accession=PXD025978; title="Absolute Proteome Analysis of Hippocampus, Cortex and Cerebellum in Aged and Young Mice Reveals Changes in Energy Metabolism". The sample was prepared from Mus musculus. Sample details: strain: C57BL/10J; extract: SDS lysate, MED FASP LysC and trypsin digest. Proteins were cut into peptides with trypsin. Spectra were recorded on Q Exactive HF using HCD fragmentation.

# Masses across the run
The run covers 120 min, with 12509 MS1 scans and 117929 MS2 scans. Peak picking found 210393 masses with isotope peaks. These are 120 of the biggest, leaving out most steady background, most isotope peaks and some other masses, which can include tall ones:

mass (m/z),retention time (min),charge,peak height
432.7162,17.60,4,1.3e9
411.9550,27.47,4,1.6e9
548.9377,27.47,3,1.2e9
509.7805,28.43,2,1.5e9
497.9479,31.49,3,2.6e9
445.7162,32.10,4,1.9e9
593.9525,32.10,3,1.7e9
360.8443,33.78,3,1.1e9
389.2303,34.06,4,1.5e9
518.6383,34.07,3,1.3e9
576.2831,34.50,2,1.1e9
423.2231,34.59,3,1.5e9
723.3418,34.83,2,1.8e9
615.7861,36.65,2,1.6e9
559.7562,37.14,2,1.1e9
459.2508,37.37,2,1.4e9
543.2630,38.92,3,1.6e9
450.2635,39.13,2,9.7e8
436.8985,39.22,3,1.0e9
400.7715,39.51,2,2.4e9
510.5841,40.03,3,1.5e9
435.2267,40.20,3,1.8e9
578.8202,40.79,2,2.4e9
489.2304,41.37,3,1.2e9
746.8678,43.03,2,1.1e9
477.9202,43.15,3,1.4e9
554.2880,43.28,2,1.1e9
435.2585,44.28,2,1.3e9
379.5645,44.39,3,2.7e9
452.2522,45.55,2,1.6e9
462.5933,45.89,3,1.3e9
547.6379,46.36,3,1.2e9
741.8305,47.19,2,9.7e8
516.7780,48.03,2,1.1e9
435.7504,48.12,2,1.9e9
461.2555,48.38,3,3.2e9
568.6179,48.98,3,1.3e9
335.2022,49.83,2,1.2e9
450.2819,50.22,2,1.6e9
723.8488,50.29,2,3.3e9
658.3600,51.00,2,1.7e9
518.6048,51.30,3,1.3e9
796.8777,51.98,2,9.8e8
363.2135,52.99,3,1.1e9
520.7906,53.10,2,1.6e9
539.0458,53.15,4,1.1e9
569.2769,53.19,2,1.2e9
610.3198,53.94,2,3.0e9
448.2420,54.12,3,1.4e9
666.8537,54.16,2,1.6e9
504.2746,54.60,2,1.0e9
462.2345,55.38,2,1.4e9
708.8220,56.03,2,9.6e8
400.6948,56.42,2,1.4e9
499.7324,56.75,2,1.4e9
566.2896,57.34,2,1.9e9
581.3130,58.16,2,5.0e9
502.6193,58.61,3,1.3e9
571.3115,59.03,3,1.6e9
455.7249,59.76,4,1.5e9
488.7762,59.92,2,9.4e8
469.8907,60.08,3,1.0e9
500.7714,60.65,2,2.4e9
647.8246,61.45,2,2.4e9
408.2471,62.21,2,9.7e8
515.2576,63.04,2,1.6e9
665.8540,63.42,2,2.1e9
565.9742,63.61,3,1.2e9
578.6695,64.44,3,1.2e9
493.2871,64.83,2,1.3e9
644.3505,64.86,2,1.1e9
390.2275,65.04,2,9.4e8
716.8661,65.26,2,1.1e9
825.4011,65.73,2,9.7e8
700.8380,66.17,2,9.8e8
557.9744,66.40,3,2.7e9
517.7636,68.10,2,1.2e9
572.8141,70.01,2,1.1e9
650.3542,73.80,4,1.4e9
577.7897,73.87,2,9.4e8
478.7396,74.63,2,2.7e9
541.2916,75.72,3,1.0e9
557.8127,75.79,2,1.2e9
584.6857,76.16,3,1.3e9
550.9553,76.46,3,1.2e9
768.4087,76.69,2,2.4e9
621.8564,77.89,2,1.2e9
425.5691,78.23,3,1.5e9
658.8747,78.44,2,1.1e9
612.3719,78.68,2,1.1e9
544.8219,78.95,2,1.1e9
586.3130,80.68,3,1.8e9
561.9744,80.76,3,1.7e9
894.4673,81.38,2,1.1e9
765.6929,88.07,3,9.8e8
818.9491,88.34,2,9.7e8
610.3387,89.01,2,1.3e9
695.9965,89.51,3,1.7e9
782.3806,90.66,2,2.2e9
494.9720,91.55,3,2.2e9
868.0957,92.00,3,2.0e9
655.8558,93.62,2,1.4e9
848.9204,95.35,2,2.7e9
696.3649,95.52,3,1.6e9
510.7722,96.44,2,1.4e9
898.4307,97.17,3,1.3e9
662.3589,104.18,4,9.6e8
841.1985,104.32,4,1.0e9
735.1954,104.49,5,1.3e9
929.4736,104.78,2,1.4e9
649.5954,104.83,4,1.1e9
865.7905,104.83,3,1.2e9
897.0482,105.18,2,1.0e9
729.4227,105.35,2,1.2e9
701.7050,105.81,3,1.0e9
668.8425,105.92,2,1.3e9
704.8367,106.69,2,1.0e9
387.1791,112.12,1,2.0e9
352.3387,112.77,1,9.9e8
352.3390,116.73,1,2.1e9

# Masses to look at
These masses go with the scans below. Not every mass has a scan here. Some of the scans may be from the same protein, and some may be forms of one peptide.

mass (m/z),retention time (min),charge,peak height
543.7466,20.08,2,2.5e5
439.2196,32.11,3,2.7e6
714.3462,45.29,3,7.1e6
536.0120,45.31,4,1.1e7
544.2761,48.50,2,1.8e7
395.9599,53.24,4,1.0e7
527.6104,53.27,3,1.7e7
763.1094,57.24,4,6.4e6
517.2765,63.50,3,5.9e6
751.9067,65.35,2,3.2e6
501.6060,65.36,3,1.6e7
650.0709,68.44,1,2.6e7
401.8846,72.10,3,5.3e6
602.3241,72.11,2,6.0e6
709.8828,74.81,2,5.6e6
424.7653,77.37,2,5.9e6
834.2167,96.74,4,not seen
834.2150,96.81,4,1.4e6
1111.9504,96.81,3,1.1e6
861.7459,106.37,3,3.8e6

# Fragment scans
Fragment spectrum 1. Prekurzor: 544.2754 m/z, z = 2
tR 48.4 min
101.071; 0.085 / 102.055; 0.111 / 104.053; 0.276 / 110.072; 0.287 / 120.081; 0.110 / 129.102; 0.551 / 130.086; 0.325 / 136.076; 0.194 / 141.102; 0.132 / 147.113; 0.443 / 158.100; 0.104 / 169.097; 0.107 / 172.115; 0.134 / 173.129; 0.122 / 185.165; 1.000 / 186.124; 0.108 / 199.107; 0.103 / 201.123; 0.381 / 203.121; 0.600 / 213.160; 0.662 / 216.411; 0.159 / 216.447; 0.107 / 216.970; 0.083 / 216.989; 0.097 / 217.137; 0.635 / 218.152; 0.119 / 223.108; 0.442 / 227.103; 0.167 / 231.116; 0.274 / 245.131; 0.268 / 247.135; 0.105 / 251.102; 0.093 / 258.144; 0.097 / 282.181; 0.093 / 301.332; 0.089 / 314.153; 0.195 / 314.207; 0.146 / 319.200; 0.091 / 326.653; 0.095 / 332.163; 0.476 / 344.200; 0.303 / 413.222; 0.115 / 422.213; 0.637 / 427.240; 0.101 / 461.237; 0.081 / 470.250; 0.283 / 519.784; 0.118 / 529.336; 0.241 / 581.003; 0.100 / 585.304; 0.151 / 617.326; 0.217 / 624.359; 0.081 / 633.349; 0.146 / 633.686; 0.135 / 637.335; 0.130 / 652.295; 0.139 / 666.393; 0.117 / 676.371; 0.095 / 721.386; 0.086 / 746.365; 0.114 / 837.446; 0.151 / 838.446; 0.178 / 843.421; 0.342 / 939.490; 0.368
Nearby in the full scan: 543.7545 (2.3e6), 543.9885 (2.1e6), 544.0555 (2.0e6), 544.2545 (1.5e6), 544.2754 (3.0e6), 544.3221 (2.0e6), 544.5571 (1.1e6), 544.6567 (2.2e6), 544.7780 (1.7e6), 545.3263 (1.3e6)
Possible sequences:
  MLPEIDQNK, secure, 98%
Protein: Eukaryotic translation initiation factor 4 gamma 2 (Eif4g2, Q62448)
Peak labels:
101.07  immonium Q
102.06  immonium E
104.05  immonium M
129.10  y1-H2O
130.09  y1-NH3
147.11  y1
217.14  a2
245.13  b2
422.21  y7^2+
617.33  y5
746.37  y6
843.42  y7

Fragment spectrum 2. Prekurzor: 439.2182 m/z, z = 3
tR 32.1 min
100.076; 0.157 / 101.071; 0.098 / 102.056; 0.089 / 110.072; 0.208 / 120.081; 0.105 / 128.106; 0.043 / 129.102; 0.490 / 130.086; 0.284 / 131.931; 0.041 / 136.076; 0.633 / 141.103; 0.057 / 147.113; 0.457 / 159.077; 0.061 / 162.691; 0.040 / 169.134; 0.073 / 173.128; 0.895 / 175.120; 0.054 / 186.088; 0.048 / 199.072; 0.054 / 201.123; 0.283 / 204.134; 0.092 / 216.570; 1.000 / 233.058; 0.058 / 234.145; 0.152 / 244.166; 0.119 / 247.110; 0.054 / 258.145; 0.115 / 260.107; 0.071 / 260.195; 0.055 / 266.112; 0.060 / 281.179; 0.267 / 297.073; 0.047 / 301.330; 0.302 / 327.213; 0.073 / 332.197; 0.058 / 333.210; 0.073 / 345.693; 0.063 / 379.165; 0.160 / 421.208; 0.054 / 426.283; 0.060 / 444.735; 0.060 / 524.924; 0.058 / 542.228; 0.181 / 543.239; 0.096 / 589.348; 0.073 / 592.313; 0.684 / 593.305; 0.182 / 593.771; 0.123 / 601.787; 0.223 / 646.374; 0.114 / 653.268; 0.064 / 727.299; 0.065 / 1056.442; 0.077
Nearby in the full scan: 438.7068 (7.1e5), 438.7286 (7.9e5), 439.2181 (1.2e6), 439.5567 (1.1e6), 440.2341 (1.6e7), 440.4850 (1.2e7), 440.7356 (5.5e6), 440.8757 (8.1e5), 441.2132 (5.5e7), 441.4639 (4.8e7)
Possible sequences:
  LGRVYGQYCEK, secure, 99%
Protein: Integrin beta-8 (Itgb8, Q0VBD0)
Peak labels:
101.07  immonium Q
102.06  immonium E
129.10  y1-H2O
130.09  y1-NH3
136.08  immonium Y
147.11  y1
258.15  y2-H2O
327.21  b3
379.17  y3
426.28  b4
542.23  y4
589.35  b5
601.79  y10^2+
646.37  b6
653.27  y5-NH3

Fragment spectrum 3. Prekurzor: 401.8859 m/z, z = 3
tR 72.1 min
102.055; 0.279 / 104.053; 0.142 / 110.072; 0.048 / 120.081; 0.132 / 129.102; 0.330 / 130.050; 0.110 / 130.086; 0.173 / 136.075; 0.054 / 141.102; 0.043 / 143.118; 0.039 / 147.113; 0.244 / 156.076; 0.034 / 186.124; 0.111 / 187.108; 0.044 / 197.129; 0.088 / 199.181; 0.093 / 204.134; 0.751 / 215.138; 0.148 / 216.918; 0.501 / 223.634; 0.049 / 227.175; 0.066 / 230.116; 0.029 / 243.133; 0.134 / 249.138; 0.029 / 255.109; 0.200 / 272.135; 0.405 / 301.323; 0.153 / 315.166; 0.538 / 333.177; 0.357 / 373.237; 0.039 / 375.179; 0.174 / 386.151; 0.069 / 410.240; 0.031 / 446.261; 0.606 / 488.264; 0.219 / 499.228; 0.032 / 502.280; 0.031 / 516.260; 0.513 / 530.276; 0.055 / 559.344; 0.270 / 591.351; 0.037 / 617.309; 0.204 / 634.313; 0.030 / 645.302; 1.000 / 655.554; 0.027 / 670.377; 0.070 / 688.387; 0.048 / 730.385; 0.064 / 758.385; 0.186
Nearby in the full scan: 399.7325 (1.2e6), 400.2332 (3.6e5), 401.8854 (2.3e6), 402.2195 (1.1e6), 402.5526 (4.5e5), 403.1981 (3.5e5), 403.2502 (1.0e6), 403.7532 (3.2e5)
Possible sequences:
  DRMLEILEGK, secure, 99%
Protein: Eukaryotic translation initiation factor 4 gamma 2 (Eif4g2, Q62448)
Peak labels:
102.06  immonium E
104.05  immonium M
129.10  y1-H2O
130.09  y1-NH3
147.11  y1
186.12  y2-H2O
187.11  y2-NH3
199.18  internal IL-CO
204.13  y2
215.14  internal LE-CO
223.63  y4^2+
227.18  internal IL
243.13  internal LE
255.11  b2-NH3
272.14  b2
315.17  y3-H2O
333.18  y3
375.18  a3
386.15  b3-NH3
446.26  y4
488.26  a4
499.23  b4-NH3
516.26  b4
530.28  internal RMLE
559.34  y5
617.31  a5
645.30  b5
670.38  y6-H2O
688.39  y6
758.39  b6

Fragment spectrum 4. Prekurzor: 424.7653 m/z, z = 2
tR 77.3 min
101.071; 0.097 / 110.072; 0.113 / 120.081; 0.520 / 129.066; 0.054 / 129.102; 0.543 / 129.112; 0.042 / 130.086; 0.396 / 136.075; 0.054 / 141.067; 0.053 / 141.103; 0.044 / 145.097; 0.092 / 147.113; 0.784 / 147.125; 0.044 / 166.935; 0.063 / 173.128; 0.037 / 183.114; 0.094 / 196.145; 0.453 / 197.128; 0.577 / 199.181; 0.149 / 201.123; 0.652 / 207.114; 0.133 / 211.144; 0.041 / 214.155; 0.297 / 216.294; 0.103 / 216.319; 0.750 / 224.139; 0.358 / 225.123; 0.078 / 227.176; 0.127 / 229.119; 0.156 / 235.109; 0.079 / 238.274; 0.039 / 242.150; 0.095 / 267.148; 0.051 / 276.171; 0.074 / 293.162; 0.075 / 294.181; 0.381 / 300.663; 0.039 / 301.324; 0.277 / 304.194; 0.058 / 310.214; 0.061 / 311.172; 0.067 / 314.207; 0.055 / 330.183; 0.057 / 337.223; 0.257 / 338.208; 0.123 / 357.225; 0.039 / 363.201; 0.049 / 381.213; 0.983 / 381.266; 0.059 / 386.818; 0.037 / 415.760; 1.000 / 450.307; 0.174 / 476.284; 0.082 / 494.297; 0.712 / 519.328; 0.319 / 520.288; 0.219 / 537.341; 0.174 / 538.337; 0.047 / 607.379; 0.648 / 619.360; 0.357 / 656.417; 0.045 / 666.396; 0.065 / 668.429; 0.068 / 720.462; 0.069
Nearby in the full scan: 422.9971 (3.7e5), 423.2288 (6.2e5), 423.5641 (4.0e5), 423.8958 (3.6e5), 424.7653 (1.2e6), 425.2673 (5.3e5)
Possible sequences:
  QLLLSFK, probable, 95%
Protein: Eukaryotic translation initiation factor 4 gamma 2 (Eif4g2, Q62448) (or a close relative)
Peak labels:
101.07  a1
120.08  immonium F
129.10  y1-H2O
130.09  y1-NH3
147.11  y1
173.13  internal LS-CO
183.11  internal LS-H2O
199.18  internal LL-CO
201.12  internal LS
207.11  internal SF-CO
214.16  a2
224.14  b2-H2O
225.12  b2-NH3
227.18  internal LL
235.11  internal SF
242.15  b2
276.17  y2-H2O
294.18  y2
304.19  y5^2+
314.21  internal LLS
337.22  b3-H2O
338.21  b3-NH3
363.20  y3-H2O
381.21  y3
415.76  prec-H2O^2+
450.31  b4-H2O
476.28  y4-H2O
494.30  y4
537.34  b5-H2O
607.38  y5
720.46  y6

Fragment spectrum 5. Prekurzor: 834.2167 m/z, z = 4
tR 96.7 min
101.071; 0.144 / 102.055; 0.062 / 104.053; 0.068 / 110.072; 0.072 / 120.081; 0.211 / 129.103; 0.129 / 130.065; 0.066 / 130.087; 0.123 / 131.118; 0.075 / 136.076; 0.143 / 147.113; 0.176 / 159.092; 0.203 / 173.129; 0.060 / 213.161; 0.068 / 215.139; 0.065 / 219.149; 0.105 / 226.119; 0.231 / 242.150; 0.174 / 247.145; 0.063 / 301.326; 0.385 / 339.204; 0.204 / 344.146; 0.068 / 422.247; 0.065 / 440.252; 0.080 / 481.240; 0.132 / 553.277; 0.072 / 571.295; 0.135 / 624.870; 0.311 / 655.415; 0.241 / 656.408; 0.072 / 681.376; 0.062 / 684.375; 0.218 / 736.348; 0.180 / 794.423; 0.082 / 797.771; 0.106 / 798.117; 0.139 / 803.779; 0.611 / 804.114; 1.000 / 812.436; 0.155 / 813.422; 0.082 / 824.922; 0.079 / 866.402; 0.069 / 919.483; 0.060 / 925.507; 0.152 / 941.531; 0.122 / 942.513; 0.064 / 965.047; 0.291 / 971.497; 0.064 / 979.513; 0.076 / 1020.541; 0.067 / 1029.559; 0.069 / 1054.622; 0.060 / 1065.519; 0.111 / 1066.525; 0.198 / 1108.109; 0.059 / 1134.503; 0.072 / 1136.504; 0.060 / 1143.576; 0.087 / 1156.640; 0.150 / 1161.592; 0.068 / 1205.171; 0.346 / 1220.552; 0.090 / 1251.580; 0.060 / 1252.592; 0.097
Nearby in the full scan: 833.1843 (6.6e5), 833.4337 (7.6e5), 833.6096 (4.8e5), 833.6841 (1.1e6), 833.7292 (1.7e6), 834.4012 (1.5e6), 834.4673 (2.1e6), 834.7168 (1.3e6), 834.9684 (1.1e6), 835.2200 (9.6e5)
Possible sequences:
  LQPQITMIPPSAQPPRTQTPPLGQTPQLGLK, probable, 90%
Protein: Eukaryotic translation initiation factor 4 gamma 2 (Eif4g2, Q62448)
Peak labels:
101.07  immonium Q
104.05  immonium M
129.10  y1-H2O
130.09  y1-NH3
147.11  y1
242.15  b2
339.20  b3
440.25  internal PQIT
481.24  internal PPSAQ
624.87  y12^2+
655.42  y6
684.38  internal PQITMI
794.42  b7-H2O
803.78  y23^3+
804.11  y23^3+ isotope
812.44  b7
925.51  b8
941.53  y9
965.05  y18^2+
1054.62  y10
1108.11  y21^2+
1156.64  y22^2+
1205.17  y23^2+

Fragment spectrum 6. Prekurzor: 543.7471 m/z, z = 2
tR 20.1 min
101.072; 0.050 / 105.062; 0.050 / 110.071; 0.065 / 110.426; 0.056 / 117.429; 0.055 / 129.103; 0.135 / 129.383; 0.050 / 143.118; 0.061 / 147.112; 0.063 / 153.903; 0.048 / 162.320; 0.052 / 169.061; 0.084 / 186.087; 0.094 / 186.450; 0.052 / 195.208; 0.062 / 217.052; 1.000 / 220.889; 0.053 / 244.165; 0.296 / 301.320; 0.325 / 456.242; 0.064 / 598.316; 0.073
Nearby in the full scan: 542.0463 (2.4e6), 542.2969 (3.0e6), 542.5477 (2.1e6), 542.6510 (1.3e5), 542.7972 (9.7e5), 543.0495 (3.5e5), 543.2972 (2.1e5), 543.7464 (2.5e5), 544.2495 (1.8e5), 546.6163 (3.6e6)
Possible sequences:
  GQCAEAAPDPK, secure, 99%
Protein: Integrin beta-8 (Itgb8, Q0VBD0)
Peak labels:
101.07  immonium Q
129.10  y1-H2O
147.11  y1
169.06  b2-NH3
186.09  b2
244.17  y2
456.24  y4
598.32  y6

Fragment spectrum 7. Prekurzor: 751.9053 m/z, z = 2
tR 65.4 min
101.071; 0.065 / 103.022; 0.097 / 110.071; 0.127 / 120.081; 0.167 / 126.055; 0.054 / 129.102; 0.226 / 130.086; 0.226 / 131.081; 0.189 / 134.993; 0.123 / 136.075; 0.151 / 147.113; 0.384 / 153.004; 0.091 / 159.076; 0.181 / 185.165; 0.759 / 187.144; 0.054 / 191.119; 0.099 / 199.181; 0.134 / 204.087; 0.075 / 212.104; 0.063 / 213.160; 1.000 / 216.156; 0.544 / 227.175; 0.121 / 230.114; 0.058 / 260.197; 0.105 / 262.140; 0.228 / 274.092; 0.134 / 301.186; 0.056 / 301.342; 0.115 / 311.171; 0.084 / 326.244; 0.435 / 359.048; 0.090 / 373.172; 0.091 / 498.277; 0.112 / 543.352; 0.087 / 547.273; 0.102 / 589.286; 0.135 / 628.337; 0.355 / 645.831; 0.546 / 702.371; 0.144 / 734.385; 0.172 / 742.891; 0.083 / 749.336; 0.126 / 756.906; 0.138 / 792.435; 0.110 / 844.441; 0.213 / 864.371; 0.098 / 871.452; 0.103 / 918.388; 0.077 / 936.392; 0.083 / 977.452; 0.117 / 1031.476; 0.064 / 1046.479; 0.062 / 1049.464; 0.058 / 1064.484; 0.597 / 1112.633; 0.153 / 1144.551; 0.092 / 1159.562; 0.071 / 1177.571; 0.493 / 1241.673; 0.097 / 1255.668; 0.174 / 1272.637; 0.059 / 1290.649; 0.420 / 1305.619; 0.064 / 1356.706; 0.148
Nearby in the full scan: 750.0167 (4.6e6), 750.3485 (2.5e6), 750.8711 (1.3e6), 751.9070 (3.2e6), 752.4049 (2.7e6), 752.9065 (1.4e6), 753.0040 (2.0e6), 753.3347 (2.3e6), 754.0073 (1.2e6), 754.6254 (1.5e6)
Possible sequences:
  VIILSLDRSDEDK, secure, 99%
Protein: Eukaryotic translation initiation factor 4 gamma 2 (Eif4g2, Q62448)
Peak labels:
129.10  y1-H2O
130.09  y1-NH3
147.11  y1
185.17  a2
199.18  internal II-CO
213.16  b2
227.18  internal II
262.14  y2
326.24  b3
373.17  y3-H2O
589.29  y10^2+
645.83  y11^2+
702.37  y12^2+
749.34  y6
864.37  y7
977.45  y8
1046.48  y9-H2O
1064.48  y9
1112.63  b10
1159.56  y10-H2O
1177.57  y10
1241.67  b11
1272.64  y11-H2O
1290.65  y11
1356.71  b12

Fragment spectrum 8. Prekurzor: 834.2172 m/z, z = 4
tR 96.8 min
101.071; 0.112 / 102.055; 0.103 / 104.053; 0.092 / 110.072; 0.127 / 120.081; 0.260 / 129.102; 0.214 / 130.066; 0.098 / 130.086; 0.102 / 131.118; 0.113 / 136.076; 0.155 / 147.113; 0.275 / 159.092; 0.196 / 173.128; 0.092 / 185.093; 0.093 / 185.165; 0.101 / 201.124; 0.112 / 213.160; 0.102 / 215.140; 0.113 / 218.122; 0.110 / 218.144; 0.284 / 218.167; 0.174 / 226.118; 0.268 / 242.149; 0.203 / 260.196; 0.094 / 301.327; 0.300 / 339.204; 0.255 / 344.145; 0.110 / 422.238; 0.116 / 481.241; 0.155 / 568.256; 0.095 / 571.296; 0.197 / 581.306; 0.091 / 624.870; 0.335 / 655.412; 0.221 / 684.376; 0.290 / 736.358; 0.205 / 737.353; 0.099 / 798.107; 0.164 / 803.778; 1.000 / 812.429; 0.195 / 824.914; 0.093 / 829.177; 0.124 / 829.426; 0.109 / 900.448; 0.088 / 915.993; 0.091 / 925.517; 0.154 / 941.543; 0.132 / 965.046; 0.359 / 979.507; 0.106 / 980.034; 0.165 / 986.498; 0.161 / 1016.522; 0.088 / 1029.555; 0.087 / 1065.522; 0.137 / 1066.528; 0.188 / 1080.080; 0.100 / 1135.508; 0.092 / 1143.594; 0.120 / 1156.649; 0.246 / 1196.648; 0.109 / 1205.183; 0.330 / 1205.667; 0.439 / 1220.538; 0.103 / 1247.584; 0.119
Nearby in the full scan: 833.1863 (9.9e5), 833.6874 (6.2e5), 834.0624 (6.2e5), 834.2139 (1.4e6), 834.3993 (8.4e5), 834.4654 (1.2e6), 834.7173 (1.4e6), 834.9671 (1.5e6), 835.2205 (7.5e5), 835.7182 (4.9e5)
The same precursor as scan 5 and at about the same time. Shared peaks include that scan's y1, y6, y9, y12^2+, y18^2+, y22^2+, y23^2+ and y23^3+.
Possible sequences:
  LQPQITMIPPSAQPPRTQTPPLGQTPQLGLK, probable, 90%
Protein: Eukaryotic translation initiation factor 4 gamma 2 (Eif4g2, Q62448)
Peak labels:
101.07  immonium Q
104.05  immonium M
129.10  y1-H2O
130.09  y1-NH3
147.11  y1
242.15  b2
260.20  y2
339.20  b3
481.24  internal PPSAQ
624.87  y12^2+
655.41  y6
684.38  internal PQITMI
803.78  y23^3+
812.43  b7
925.52  b8
941.54  y9
965.05  y18^2+
1156.65  y22^2+
1196.65  y23-NH3^2+
1205.18  y23^2+

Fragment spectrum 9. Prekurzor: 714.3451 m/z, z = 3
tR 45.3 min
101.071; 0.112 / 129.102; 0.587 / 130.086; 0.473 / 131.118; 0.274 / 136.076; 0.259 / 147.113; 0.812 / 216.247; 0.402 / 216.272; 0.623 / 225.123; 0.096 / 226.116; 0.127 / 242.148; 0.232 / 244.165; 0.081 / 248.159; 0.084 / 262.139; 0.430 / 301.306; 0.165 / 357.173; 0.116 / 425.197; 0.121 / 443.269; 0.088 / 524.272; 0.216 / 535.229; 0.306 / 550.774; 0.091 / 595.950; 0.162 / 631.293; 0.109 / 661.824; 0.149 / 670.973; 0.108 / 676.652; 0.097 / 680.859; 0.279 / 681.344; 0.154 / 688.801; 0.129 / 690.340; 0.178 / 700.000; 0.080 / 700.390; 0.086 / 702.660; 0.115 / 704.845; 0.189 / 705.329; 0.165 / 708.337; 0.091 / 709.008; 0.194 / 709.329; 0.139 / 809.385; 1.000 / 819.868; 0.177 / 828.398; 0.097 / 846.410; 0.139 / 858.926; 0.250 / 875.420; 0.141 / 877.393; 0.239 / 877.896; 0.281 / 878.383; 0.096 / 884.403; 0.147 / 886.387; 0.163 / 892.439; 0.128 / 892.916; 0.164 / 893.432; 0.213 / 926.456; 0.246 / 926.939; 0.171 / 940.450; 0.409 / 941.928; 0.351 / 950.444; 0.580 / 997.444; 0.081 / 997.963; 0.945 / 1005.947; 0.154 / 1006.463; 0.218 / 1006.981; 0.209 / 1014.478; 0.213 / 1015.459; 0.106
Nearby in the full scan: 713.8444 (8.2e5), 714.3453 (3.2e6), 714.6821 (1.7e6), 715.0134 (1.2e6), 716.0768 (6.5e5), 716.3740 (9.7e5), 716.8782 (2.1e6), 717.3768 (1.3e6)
Possible sequences:
  LQDEFENRTRNVDVYDK, secure, 99%
Protein: Eukaryotic translation initiation factor 4 gamma 2 (Eif4g2, Q62448)
Peak labels:
101.07  immonium Q
129.10  y1-H2O
130.09  y1-NH3
136.08  immonium Y
147.11  y1
225.12  b2-NH3
242.15  b2
262.14  y2
357.17  b3
425.20  y3
524.27  y4
676.65  y16^3+
681.34  y11-H2O^2+
708.34  prec-H2O^3+
809.39  b13^2+
828.40  y13^2+
858.93  b14^2+
884.40  y14-NH3^2+
892.92  y14^2+
940.45  b15^2+
941.93  y15-NH3^2+
950.44  y15^2+
997.96  b16^2+
1005.95  y16-NH3^2+
1014.48  y16^2+
1015.46  b8-NH3

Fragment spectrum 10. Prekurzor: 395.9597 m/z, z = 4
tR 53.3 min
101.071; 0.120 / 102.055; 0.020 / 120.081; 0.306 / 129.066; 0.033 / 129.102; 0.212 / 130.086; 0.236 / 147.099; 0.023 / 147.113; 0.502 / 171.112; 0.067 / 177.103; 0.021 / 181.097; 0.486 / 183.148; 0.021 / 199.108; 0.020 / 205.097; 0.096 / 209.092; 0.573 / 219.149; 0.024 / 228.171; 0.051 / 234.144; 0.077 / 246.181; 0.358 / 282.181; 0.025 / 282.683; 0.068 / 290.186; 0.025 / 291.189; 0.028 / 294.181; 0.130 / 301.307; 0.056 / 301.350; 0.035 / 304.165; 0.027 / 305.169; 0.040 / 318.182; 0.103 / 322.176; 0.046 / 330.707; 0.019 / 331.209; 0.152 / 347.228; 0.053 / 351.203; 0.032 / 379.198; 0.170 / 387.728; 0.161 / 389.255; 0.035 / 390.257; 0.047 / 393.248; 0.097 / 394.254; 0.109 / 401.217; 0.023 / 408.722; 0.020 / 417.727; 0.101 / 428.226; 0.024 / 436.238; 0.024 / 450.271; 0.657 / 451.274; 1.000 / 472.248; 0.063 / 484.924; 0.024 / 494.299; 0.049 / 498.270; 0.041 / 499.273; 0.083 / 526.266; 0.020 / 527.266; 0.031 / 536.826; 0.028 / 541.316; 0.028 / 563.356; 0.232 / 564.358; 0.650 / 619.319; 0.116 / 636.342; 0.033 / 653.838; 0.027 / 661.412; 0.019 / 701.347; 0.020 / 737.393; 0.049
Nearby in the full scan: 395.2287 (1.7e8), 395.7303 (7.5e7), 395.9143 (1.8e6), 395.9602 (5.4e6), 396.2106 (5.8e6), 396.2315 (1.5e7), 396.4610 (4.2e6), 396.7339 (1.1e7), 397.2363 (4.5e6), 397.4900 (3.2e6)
Possible sequences:
  GAFSRLDPTGRFEK, probable, 85%
  other, outside chance, 15%
Protein: 2,4-dienoyl-CoA reductase [(3E)-enoyl-CoA-producing], mitochondrial (Decr1, Q9CQ62)
Peak labels:
101.07  a2
102.06  immonium E
120.08  immonium F
129.07  b2
129.10  y1-H2O
130.09  y1-NH3
147.11  y1
408.72  y7-H2O^2+
417.73  y7^2+
484.92  y12^3+
619.32  y5-NH3
636.34  y5
737.39  y6

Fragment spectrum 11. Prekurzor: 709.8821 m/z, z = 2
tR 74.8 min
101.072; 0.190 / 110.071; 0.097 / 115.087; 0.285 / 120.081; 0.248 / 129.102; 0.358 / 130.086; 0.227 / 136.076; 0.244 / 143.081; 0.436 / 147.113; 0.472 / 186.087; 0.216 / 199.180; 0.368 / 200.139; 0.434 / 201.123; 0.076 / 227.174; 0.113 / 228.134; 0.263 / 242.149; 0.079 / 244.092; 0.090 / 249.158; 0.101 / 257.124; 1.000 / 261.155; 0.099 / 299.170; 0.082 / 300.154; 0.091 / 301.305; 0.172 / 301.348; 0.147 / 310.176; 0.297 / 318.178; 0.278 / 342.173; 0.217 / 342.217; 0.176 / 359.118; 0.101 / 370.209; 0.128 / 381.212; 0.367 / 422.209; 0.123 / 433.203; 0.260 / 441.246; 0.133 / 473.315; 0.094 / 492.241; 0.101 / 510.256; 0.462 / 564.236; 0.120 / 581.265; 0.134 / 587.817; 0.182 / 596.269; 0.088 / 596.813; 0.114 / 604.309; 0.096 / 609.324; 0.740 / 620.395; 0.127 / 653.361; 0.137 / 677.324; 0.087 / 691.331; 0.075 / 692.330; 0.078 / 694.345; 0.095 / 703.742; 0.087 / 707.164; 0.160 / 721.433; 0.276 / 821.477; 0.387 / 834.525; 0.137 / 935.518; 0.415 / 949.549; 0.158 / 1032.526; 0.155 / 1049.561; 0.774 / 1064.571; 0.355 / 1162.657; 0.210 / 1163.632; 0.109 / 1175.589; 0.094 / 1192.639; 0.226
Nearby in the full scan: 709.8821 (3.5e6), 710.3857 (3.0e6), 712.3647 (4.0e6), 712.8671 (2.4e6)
Possible sequences:
  AANLNNLVVEAYK, secure, 99%
Protein: Integrin beta-8 (Itgb8, Q0VBD0)
Peak labels:
115.09  a2
129.10  y1-H2O
130.09  y1-NH3
136.08  immonium Y
143.08  b2
147.11  y1
186.09  internal AN
200.14  internal NL-CO
228.13  internal NL
257.12  b3
299.17  internal ANL
300.15  internal VEA
310.18  y2
370.21  b4
381.21  y3
441.25  internal NNLV
492.24  y4-H2O
510.26  y4
581.27  b6-NH3
609.32  y5
694.35  b7-NH3
821.48  y7
935.52  y8
1032.53  y9-NH3
1049.56  y9
1162.66  y10

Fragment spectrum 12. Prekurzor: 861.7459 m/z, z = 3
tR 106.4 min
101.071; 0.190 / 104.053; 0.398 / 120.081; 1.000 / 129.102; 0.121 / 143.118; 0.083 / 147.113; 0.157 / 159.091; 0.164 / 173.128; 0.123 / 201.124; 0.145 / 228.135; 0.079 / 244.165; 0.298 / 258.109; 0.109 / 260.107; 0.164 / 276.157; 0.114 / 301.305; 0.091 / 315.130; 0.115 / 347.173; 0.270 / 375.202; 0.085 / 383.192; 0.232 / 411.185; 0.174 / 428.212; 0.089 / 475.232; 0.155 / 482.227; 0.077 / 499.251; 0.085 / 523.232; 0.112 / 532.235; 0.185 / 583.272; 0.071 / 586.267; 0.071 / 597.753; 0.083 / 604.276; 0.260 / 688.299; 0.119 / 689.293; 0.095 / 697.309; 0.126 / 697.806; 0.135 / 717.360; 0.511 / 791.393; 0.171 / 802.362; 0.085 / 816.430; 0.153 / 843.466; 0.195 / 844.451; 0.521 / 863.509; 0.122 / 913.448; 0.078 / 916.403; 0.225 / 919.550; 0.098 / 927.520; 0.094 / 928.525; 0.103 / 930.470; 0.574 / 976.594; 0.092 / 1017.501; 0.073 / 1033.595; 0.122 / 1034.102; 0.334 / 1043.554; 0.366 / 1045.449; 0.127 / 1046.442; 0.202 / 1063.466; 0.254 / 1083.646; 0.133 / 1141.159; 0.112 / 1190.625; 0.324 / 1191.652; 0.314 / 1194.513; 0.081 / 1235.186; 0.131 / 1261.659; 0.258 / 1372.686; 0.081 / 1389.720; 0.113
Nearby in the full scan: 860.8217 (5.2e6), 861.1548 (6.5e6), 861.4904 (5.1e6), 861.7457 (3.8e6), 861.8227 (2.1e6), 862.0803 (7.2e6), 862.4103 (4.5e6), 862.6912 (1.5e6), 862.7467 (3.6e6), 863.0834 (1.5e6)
Possible sequences:
  QEGIATSDNFMQAFLNVLEQCPK, secure, 99%
Protein: Eukaryotic translation initiation factor 4 gamma 2 (Eif4g2, Q62448)
Peak labels:
101.07  a1
104.05  immonium M
120.08  immonium F
129.10  y1-H2O
147.11  y1
228.14  internal LN
244.17  y2
258.11  b2
260.11  internal MQ
315.13  b3
347.17  y3
375.20  internal FLN
411.19  b4-NH3
428.21  b4
475.23  y4
482.23  b5-NH3
499.25  b5
583.27  b6-NH3
586.27  y5-H2O
604.28  y5
717.36  y6
802.36  b8
816.43  y7
913.45  y8-NH3
916.40  b9
930.47  y8
1043.55  y9
1045.45  b10-H2O
1046.44  b10-NH3
1063.47  b10
1190.63  y10
1194.51  b11
1261.66  y11
1372.69  y12-NH3
1389.72  y12

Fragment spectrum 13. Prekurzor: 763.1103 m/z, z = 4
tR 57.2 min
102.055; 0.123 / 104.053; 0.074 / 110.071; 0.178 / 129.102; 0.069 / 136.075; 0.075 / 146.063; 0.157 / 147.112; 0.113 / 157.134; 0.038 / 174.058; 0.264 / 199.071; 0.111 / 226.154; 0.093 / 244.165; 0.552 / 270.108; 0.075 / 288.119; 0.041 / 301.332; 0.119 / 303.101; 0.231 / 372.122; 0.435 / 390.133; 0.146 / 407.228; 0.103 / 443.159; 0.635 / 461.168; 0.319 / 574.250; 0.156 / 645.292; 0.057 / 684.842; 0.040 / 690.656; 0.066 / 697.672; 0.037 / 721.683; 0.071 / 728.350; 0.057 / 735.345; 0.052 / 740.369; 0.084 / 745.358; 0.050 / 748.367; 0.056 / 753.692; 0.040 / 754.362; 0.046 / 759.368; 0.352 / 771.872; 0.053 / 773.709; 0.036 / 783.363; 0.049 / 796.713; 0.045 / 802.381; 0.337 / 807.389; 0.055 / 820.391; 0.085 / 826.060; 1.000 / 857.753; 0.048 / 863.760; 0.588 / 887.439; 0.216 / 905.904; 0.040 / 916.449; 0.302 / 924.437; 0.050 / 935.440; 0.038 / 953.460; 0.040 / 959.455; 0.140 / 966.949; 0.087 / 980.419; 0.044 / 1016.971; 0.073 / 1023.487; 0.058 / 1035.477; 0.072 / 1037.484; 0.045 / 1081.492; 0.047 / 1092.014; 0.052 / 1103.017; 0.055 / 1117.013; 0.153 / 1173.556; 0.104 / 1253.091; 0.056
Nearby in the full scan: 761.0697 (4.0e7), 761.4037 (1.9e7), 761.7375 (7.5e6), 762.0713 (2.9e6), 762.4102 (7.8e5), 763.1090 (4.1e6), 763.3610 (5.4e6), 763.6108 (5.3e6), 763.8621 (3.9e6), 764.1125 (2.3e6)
Possible sequences:
  (+42.01)-MESAIAEGGASRFSASSGGGGSRGAPQHYPK, secure, 99%
Protein: Eukaryotic translation initiation factor 4 gamma 2 (Eif4g2, Q62448)
Peak labels:
102.06  immonium E
104.05  immonium M
110.07  immonium H
129.10  y1-H2O
136.08  immonium Y
146.06  a1
147.11  y1
174.06  b1
226.15  y2-H2O
244.17  y2
270.11  internal ESA-H2O
288.12  internal ESA
303.10  b2
372.12  b3-H2O
390.13  b3
407.23  y3
443.16  b4-H2O
461.17  b4
574.25  b5
645.29  b6
684.84  y14^2+
697.67  y21^3+
728.35  y15^2+
740.37  y23^3+
759.37  y24^3+
771.87  y16^2+
802.38  y25^3+
807.39  y17^2+
826.06  y26^3+
863.76  y27^3+
887.44  y28^3+
916.45  y29^3+
924.44  y19^2+
959.46  y30^3+
1037.48  y21-NH3^2+

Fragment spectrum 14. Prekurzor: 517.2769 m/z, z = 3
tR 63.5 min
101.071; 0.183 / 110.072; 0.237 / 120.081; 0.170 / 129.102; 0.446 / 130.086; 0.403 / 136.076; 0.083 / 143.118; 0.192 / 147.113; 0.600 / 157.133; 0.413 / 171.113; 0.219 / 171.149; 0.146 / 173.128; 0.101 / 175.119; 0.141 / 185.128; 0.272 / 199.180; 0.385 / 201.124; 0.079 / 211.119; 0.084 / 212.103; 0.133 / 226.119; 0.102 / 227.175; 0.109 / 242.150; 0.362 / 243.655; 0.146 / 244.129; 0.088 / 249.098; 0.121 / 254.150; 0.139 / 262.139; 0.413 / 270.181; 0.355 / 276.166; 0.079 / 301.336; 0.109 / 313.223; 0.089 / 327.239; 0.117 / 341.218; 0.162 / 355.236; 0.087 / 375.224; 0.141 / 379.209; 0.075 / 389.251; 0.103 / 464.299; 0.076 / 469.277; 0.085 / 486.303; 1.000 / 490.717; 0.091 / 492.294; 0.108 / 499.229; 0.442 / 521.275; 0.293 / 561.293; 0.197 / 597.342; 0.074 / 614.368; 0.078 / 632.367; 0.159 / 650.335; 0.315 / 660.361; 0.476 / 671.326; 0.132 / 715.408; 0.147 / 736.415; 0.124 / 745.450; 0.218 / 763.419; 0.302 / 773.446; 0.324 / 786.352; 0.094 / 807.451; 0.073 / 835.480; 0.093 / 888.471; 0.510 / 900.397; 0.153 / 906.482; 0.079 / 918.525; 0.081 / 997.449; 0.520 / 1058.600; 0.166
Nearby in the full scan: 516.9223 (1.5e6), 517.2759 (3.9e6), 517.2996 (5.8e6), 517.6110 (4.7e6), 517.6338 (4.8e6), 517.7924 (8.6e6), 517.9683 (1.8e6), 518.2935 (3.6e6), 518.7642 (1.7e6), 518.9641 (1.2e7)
Possible sequences:
  LAGIVVPNDGNCHLK, secure, 99%
Protein: Integrin beta-8 (Itgb8, Q0VBD0)
Peak labels:
110.07  immonium H
129.10  y1-H2O
130.09  y1-NH3
147.11  y1
157.13  a2
185.13  b2
242.15  b3
270.18  internal GIV
327.24  a4
341.22  internal AGIV
355.24  b4
490.72  y9-NH3^2+
499.23  y9^2+
671.33  y6
786.35  y7
900.40  y8
997.45  y9
Probable co-eluting peptide: LLQHPFVTQPLTR, 3+, precursor 517.30. Ions: y1 175.12, b2 227.18, y2 276.17, y3 389.25, y4 486.30, b4 492.29, y6 715.41, b6 736.42, b7 835.48, y9 1058.60

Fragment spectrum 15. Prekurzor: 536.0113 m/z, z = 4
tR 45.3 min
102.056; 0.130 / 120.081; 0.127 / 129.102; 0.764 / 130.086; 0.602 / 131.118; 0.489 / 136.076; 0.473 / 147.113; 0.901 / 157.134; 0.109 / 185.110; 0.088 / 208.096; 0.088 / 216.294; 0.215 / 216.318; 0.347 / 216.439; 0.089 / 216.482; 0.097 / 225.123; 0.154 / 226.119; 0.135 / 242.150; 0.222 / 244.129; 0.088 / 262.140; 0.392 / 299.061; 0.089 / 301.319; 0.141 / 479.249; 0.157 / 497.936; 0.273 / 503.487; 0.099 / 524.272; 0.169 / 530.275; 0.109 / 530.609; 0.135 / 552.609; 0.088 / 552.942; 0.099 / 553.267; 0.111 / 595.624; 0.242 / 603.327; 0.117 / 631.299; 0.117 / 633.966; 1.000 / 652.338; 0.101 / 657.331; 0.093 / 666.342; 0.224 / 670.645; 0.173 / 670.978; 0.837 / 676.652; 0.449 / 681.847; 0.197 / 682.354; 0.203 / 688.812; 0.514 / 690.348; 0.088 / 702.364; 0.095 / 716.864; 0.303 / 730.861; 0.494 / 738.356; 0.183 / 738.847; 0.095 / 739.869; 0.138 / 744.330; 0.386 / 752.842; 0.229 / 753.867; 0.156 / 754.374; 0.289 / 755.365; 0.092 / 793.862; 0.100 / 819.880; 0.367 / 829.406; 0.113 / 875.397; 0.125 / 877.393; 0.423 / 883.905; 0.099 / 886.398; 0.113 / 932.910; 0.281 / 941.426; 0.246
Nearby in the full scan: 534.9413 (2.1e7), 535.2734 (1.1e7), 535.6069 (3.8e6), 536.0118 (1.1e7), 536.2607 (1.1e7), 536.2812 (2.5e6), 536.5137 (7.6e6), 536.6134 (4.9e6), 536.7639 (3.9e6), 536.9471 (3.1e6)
Same neutral mass as scan 9, at another charge and at about the same time. Shared peaks include that scan's b2, y1, y2, y4 and y16^3+.
Possible sequences:
  LQDEFENRTRNVDVYDK, secure, 99%
Protein: Eukaryotic translation initiation factor 4 gamma 2 (Eif4g2, Q62448)
Peak labels:
102.06  immonium E
120.08  immonium F
129.10  y1-H2O
130.09  y1-NH3
136.08  immonium Y
147.11  y1
225.12  b2-NH3
242.15  b2
244.13  y2-H2O
262.14  y2
524.27  y4
552.61  y13^3+
552.94  y13^3+ isotope
595.62  y14^3+
633.97  y15^3+
676.65  y16^3+
681.85  y11-NH3^2+
682.35  y11-NH3^2+ isotope

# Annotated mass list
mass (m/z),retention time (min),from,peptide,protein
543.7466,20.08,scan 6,GQCAEAAPDPK,Itgb8
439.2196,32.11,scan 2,LGRVYGQYCEK,Itgb8
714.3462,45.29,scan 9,LQDEFENRTRNVDVYDK,Eif4g2
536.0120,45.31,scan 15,LQDEFENRTRNVDVYDK,Eif4g2
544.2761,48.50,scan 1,MLPEIDQNK,Eif4g2
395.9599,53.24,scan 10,GAFSRLDPTGRFEK,Decr1
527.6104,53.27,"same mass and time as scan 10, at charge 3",GAFSRLDPTGRFEK,Decr1
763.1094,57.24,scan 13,(+42.01)-MESAIAEGGASRFSASSGGGGSRGAPQHYPK,Eif4g2
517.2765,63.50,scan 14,LAGIVVPNDGNCHLK,Itgb8
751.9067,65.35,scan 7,VIILSLDRSDEDK,Eif4g2
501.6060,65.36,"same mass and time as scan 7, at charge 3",VIILSLDRSDEDK,Eif4g2
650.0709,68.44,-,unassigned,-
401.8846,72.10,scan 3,DRMLEILEGK,Eif4g2
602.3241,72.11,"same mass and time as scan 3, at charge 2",DRMLEILEGK,Eif4g2
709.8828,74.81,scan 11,AANLNNLVVEAYK,Itgb8
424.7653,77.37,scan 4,QLLLSFK,Eif4g2 (or a close relative)
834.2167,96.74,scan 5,LQPQITMIPPSAQPPRTQTPPLGQTPQLGLK,Eif4g2
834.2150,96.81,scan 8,LQPQITMIPPSAQPPRTQTPPLGQTPQLGLK,Eif4g2
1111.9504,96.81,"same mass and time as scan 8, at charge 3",LQPQITMIPPSAQPPRTQTPPLGQTPQLGLK,Eif4g2
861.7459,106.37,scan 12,QEGIATSDNFMQAFLNVLEQCPK,Eif4g2

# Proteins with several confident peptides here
- Scans 1, 3, 4, 5, 7, 8, 9, 12, 13 and 15: 8 peptides of Eukaryotic translation initiation factor 4 gamma 2 (Eif4g2, Q62448). These scans cover residues 1-31, 171-187, 489-519, 584-596, 608-630, 703-721 and 806-812 of its 906 residues. 1 of the peptides could also come from a close relative.
- Scans 2, 6, 11 and 14: 4 peptides of Integrin beta-8 (Itgb8, Q0VBD0). These scans cover residues 296-310, 370-382, 479-489 and 537-547 of its 767 residues.